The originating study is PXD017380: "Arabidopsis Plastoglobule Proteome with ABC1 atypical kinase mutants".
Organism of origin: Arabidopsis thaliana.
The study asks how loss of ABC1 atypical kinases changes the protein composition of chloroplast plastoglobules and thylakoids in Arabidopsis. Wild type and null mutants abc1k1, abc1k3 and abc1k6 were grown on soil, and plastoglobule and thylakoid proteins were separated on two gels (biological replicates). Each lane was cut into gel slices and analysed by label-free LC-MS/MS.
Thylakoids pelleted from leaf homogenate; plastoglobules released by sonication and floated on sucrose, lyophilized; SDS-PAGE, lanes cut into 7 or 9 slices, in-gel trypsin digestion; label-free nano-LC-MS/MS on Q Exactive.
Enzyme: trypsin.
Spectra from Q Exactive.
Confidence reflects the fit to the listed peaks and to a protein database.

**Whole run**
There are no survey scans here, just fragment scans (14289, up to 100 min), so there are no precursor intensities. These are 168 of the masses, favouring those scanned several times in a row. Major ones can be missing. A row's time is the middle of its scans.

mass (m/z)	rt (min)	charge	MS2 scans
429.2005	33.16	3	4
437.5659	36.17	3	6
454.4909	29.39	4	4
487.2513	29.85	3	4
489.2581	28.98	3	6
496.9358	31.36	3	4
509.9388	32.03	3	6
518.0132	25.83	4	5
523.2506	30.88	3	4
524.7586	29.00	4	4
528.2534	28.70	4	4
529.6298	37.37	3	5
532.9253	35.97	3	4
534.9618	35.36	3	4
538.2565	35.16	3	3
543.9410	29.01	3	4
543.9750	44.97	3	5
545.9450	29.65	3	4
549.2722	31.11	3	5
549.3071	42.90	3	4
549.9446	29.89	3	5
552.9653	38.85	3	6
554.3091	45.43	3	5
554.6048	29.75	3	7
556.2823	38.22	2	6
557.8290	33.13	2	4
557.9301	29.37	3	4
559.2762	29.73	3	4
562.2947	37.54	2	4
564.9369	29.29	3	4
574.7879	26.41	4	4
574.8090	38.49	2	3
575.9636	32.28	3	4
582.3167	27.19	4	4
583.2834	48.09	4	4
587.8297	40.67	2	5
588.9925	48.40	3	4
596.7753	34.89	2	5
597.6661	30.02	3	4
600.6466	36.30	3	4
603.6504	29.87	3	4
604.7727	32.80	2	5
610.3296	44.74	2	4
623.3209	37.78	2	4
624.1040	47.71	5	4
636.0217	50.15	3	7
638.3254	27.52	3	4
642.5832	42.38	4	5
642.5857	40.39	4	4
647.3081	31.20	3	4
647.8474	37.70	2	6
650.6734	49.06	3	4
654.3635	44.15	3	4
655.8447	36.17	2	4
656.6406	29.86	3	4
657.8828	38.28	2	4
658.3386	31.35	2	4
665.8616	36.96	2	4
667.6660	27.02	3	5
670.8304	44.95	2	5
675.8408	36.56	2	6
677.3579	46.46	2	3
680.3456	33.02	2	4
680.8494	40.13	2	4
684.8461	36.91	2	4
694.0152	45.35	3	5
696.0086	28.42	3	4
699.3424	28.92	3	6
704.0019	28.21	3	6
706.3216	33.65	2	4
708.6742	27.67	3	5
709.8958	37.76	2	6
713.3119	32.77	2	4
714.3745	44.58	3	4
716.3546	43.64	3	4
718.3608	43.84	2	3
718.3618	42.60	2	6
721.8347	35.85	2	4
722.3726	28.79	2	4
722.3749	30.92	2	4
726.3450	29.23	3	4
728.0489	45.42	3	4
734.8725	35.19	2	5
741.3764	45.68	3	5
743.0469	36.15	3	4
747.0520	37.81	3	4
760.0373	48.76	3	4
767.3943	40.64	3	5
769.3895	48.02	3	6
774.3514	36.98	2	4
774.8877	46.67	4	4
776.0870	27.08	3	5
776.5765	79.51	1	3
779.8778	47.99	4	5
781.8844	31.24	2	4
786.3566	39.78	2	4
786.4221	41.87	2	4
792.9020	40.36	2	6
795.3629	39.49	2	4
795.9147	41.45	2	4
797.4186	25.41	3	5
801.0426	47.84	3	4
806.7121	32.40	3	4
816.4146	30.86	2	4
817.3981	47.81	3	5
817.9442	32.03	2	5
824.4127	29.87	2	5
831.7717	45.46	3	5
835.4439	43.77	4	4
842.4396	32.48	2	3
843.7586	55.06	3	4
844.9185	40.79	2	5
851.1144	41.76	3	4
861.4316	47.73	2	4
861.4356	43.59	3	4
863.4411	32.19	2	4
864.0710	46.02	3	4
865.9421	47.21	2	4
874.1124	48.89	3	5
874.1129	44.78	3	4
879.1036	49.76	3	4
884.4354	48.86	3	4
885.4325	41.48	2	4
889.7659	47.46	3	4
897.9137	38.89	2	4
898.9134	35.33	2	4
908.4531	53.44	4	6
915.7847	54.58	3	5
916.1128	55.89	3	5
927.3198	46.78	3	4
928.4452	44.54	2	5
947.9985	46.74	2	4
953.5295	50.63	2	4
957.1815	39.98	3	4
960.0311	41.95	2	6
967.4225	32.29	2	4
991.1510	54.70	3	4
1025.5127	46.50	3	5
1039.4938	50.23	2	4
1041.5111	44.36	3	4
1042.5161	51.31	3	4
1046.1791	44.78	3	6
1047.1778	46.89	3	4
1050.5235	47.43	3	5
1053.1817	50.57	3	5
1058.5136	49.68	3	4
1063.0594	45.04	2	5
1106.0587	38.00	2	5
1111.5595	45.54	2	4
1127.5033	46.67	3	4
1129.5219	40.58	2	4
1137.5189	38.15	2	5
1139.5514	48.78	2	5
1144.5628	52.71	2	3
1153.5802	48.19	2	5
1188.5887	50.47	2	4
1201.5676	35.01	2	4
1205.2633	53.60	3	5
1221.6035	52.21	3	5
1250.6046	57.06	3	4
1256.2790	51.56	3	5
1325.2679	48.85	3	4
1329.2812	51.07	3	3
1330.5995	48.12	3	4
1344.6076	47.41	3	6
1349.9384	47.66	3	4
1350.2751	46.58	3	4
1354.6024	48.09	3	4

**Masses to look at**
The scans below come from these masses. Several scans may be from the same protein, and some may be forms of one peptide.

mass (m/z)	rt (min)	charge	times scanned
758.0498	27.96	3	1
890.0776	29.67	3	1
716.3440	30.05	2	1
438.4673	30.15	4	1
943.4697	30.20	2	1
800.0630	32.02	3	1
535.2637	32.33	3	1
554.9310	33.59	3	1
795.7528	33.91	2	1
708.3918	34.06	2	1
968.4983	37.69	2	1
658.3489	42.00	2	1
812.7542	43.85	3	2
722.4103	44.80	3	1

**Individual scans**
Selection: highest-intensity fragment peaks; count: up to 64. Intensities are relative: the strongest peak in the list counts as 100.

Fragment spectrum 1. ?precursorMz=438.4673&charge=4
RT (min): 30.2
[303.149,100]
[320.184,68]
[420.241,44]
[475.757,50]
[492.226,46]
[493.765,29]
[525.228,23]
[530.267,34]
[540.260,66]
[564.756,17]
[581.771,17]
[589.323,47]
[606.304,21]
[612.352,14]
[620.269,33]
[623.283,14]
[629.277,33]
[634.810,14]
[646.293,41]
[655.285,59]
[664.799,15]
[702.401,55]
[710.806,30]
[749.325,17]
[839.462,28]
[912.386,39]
Peak assignments: y5 589.323, y6 702.401, y7 839.462, y7^2 420.241, y10^2 606.304, y11^2 634.810, b4 540.260, b5 655.285, b7 912.386, b8^2 525.228, b9^2 581.771, b10^2 646.293, b11^2 710.806, y8-17^2 475.757, b2-17 303.149, RYGD internal 492.226
Top candidate: YRYGDEQHLEEALK (confidence 0.99)

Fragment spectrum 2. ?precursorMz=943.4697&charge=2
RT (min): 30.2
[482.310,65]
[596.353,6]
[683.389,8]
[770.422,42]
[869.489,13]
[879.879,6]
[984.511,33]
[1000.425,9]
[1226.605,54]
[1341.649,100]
Peak assignments: y4 482.310, y5 596.353, y6 683.389, y7 770.422, y8 869.489, y9 984.511, y11 1226.605, y12 1341.649, b10-17 1000.425
Top candidate: VSTGSIDNQDVSSNPPLR (confidence 0.90)

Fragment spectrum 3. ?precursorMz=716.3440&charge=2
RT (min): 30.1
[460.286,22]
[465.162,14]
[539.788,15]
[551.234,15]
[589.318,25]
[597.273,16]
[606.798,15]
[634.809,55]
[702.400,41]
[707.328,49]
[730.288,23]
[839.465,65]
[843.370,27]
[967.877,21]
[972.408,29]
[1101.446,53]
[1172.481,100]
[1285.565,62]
Against scan 1, this peptide measures about 319.17 Da lighter. The peaks in common include scan 1's y5, y6, y7 and y11^2. Shifted by that mass, divided by the ion's charge: scan 1's b11^2 to 551.234 (b9^2 here).
Peak assignments: y4 460.286, y5 589.318, y6 702.400, y7 839.465, y11^2 634.809, b4 465.162, b6 730.288, b7 843.370, b8 972.408, b9 1101.446, b9^2 551.234, b10 1172.481, b11 1285.565, y9-18^2 539.788, prec-18^2 707.328
Top candidate: YGDEQHLEEALK (confidence 0.99)

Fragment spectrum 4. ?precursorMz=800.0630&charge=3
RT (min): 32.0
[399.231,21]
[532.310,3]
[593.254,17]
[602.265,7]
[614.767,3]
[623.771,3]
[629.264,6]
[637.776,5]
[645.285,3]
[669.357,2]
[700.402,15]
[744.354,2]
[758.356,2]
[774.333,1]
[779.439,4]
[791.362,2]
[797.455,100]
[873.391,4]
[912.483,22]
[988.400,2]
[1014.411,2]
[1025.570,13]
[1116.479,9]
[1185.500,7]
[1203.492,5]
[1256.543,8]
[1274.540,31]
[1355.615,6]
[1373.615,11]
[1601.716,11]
Peak assignments: y5 532.310, y7 700.402, y8 797.455, y8^2 399.231, y9 912.483, y10 1025.570, b6 758.356, b7 873.391, b8 988.400, b10 1116.479, b11 1203.492, b11^2 602.265, b12 1274.540, b12^2 637.776, b13 1373.615, b15 1601.716, y8-18 779.439, b11-18 1185.500, b11-18^2 593.254, b12-18 1256.543, b12-17^2 629.264, b13-18 1355.615
Top candidate: LEEEEKDDGASAVLDPPAAVNTK (confidence 0.99)

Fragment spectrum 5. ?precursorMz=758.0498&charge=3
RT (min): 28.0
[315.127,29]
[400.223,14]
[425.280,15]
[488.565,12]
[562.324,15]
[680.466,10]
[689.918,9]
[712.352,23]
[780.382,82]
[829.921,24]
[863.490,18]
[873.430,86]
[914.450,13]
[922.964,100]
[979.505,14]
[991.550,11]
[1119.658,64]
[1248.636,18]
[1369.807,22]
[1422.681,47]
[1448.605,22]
Peak assignments: y4 562.324, y7 863.490, y8 991.550, y10 1248.636, y11 1422.681, y12^2 780.382, y13^2 829.921, y14^2 873.430, y15^2 922.964, y16^2 979.505, b4 315.127, y15-17^2 914.450
Top candidate: AGADIVSVHC[+71.0371]EQQSTIHLHR (confidence 0.85)

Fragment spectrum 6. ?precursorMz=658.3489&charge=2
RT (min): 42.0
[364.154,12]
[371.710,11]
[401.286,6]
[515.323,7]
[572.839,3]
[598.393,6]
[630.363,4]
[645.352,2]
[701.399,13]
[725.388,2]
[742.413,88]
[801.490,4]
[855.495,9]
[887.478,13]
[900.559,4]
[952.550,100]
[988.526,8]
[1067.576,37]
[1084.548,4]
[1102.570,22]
Peak assignments: y3 401.286, y6 742.413, y6^2 371.710, y7 855.495, y8 952.550, y9 1067.576, b3 364.154, y6-17 725.388
Top candidate: TFDPLPEDILR (confidence 0.99)

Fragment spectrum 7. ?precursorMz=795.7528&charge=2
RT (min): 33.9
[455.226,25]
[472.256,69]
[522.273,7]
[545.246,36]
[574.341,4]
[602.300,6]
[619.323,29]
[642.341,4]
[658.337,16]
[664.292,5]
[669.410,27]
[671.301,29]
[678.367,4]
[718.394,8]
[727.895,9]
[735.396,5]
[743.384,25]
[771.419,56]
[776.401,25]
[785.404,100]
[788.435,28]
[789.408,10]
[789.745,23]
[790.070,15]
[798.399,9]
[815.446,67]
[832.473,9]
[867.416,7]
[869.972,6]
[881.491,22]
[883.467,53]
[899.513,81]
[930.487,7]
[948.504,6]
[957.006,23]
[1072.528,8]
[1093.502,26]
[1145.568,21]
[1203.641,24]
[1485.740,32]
Peak assignments: -
Top candidate: unassigned

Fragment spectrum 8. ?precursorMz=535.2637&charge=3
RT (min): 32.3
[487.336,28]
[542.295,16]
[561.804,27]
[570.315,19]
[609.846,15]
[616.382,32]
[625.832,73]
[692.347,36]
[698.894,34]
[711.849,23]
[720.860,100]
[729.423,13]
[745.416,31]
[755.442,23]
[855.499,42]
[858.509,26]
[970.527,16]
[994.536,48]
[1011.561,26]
Peak assignments: y4 487.336, y5 616.382, y6 745.416, y7 858.509, y8 1011.561, y9^2 570.315, y11^2 692.347, y12^2 720.860, y8-17 994.536, y9-17^2 561.804, y10-18^2 625.832, y12-18^2 711.849
Top candidate: YGDEQH[+15.9949]LEEALKR (confidence 0.90)

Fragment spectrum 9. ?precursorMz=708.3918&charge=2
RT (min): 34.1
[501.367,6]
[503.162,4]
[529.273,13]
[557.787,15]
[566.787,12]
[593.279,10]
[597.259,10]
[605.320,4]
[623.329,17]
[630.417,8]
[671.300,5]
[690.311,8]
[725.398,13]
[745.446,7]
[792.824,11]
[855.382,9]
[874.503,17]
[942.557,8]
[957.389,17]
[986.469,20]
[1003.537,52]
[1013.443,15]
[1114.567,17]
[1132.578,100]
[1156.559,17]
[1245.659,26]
Peak assignments: y4 501.367, y5 630.417, y6 745.446, y7 874.503, y8 1003.537, y9 1132.578, y9^2 566.787, y10 1245.659, y10^2 623.329, b10 1156.559, y9-18 1114.567, y9-18^2 557.787, EEED internal 503.162
Top candidate: GLIEEEDEKLLK (confidence 0.90)

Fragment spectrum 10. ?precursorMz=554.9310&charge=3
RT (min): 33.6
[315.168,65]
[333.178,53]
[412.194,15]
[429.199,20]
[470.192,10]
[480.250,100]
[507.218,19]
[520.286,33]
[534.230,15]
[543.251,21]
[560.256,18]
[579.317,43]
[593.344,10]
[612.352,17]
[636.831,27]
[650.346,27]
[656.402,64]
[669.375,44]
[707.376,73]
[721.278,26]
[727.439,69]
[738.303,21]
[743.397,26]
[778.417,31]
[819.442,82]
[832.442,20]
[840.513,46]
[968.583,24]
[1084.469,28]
Peak assignments: y3 333.178, y4 480.250, y5 579.317, y7 707.376, y8 778.417, b6 738.303, b9^2 507.218, b10 1084.469, y3-18 315.168, b6-17 721.278, b8-17^2 470.192, b10-17^2 534.230
Top candidate: KLENNDFAGAVFEGK with an aluminium ion in place of three protons (+23.958 Da) (unlocalised) (confidence 0.90)

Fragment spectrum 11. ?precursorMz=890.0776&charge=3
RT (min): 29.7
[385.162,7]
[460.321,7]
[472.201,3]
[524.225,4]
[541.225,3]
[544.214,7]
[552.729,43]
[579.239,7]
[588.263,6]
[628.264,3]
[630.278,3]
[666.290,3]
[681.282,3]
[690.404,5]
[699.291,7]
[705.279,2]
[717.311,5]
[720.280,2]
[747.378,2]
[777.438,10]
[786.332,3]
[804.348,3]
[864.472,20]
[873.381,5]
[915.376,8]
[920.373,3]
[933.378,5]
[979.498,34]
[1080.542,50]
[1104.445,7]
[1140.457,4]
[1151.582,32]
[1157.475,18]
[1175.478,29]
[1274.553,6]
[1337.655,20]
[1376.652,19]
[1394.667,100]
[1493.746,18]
Peak assignments: y4 460.321, y6 690.404, y7 777.438, y8 864.472, y9 979.498, y10 1080.542, y11 1151.582, y13 1337.655, y14 1394.667, y15 1493.746, y15^2 747.378, b5 472.201, b8 717.311, b9 804.348, b10 933.378, b12 1104.445, b13 1175.478, b14 1274.553, y14-18 1376.652, b6-18 541.225, b7-18 628.264, b8-18 699.291, b9-18 786.332, b10-18 915.376, b13-18 1157.475
Top candidate: SPAESSSASENGAVGGEATDSSTETVIK (confidence 0.99)

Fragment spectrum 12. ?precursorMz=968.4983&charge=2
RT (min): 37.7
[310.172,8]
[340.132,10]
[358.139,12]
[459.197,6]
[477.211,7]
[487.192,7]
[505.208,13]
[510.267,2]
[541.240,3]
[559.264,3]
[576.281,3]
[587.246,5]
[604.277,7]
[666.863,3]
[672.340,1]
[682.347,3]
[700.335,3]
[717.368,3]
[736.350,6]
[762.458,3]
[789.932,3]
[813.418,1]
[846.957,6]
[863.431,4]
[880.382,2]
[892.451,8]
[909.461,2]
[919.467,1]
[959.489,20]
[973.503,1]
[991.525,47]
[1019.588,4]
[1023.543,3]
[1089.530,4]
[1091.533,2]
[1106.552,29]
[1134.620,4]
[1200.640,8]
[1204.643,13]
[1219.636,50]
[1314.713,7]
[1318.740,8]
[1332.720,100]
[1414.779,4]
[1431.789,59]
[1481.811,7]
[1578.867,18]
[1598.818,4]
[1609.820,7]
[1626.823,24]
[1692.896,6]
Peak assignments: y2 310.172, y6 736.350, y7 892.451, y8 991.525, y9 1106.552, y10 1219.636, y11 1332.720, y11^2 666.863, y12 1431.789, y13 1578.867, y13^2 789.932, y14 1692.896, y14^2 846.957, b3 358.139, b4 505.208, b5 604.277, b6 717.368, b10 1200.640, b14 1626.823, y8-18 973.503, y9-17 1089.530, y11-18 1314.713, y12-17 1414.779, b3-18 340.132, b4-18 487.192, b5-17 587.246, b6-17 700.335, b7-17 813.418, a4 477.211, a5 576.281, a14 1598.818, prec-18^2 959.489
Top candidate: ENNFVILDVRPEAEYK (confidence 0.99)

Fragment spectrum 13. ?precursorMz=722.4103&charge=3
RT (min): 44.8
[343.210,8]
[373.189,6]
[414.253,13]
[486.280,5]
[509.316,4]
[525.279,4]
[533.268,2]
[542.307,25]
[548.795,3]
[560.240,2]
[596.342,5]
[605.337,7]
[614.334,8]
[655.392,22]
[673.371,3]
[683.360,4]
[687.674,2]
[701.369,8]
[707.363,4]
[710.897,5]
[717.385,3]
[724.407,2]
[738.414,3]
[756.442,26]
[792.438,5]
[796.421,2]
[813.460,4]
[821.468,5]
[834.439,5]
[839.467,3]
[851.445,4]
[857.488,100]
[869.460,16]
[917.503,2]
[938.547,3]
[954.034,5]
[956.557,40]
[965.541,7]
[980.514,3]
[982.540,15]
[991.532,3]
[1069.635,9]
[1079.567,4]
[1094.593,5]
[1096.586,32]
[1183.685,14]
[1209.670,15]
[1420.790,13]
Peak assignments: y3 343.210, y4 414.253, y5 542.307, y6 655.392, y7 756.442, y8 857.488, y9 956.557, y10 1069.635, y11 1183.685, b4 373.189, b5 486.280, b6 614.334, b7 701.369, b9 869.460, b10 982.540, b11 1096.586, b12 1209.670, y5-17 525.279, y9-18 938.547, b7-18 683.360, b9-18 851.445, b11-17 1079.567, a7 673.371
Top candidate: MLGALQSPAINLVTTLQAPAR (confidence 0.99)

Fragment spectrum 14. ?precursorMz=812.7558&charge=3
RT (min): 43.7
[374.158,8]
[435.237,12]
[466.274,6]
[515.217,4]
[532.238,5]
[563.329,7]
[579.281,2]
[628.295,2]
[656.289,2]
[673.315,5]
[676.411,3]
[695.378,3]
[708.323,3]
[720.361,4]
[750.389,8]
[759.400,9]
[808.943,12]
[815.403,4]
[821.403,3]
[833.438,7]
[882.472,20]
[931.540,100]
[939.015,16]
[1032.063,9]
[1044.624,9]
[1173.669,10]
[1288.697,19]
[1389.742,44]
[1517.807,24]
Peak assignments: y3 435.237, y4 563.329, y5 676.411, y8 931.540, y8^2 466.274, y9 1044.624, y10 1173.669, y11 1288.697, y12 1389.742, y12^2 695.378, y13 1517.807, y13^2 759.400, y14^2 808.943, y15^2 882.472, y16^2 939.015, y17^2 1032.063, b6 673.315, b6-17 656.289
Top candidate: GMNAWLFVQTDEIPSAIKPYR (confidence 0.99)

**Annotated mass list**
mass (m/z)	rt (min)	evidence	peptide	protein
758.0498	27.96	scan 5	AGADIVSVHC[+71.0371]EQQSTIHLHR	RPE
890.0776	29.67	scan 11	SPAESSSASENGAVGGEATDSSTETVIK	LIL3.2
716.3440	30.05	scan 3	YGDEQHLEEALK	APE1 (A0A384KYJ2)
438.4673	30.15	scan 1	YRYGDEQHLEEALK	APE1 (A0A384KYJ2)
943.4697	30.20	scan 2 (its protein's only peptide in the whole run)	VSTGSIDNQDVSSNPPLR	hypothetical protein (A0A7G2EYL9) (rests on one peptide)
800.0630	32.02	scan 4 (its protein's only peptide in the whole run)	LEEEEKDDGASAVLDPPAAVNTK	hypothetical protein (A0A178WD38) (rests on one peptide)
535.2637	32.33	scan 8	YGDEQH[+15.9949]LEEALKR	APE1 (A0A384KYJ2)
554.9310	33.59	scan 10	KLENNDFAGAVFEGK and an aluminium ion in place of three protons (+23.958 Da), position not fixed by the fragments	RPL10
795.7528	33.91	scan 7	unlabelled	-
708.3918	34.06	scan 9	GLIEEEDEKLLK	PSA3
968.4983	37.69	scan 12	ENNFVILDVRPEAEYK	At4g27700
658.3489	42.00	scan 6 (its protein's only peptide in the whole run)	TFDPLPEDILR	F14L17.3 (rests on one peptide)
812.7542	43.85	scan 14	GMNAWLFVQTDEIPSAIKPYR	RPL10
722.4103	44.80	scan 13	MLGALQSPAINLVTTLQAPAR	RPL10

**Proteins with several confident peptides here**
- Scans 1, 3 and 8: 3 peptides of APE1 (AXX17_At5g36010, A0A384KYJ2). These scans cover residues 180-194 of its 286 residues.
- Scans 10, 13 and 14: 3 peptides of Large ribosomal subunit protein uL10c (RPL10, Q9FY50). These scans cover residues 117-137, 144-158 and 181-201 of its 220 residues.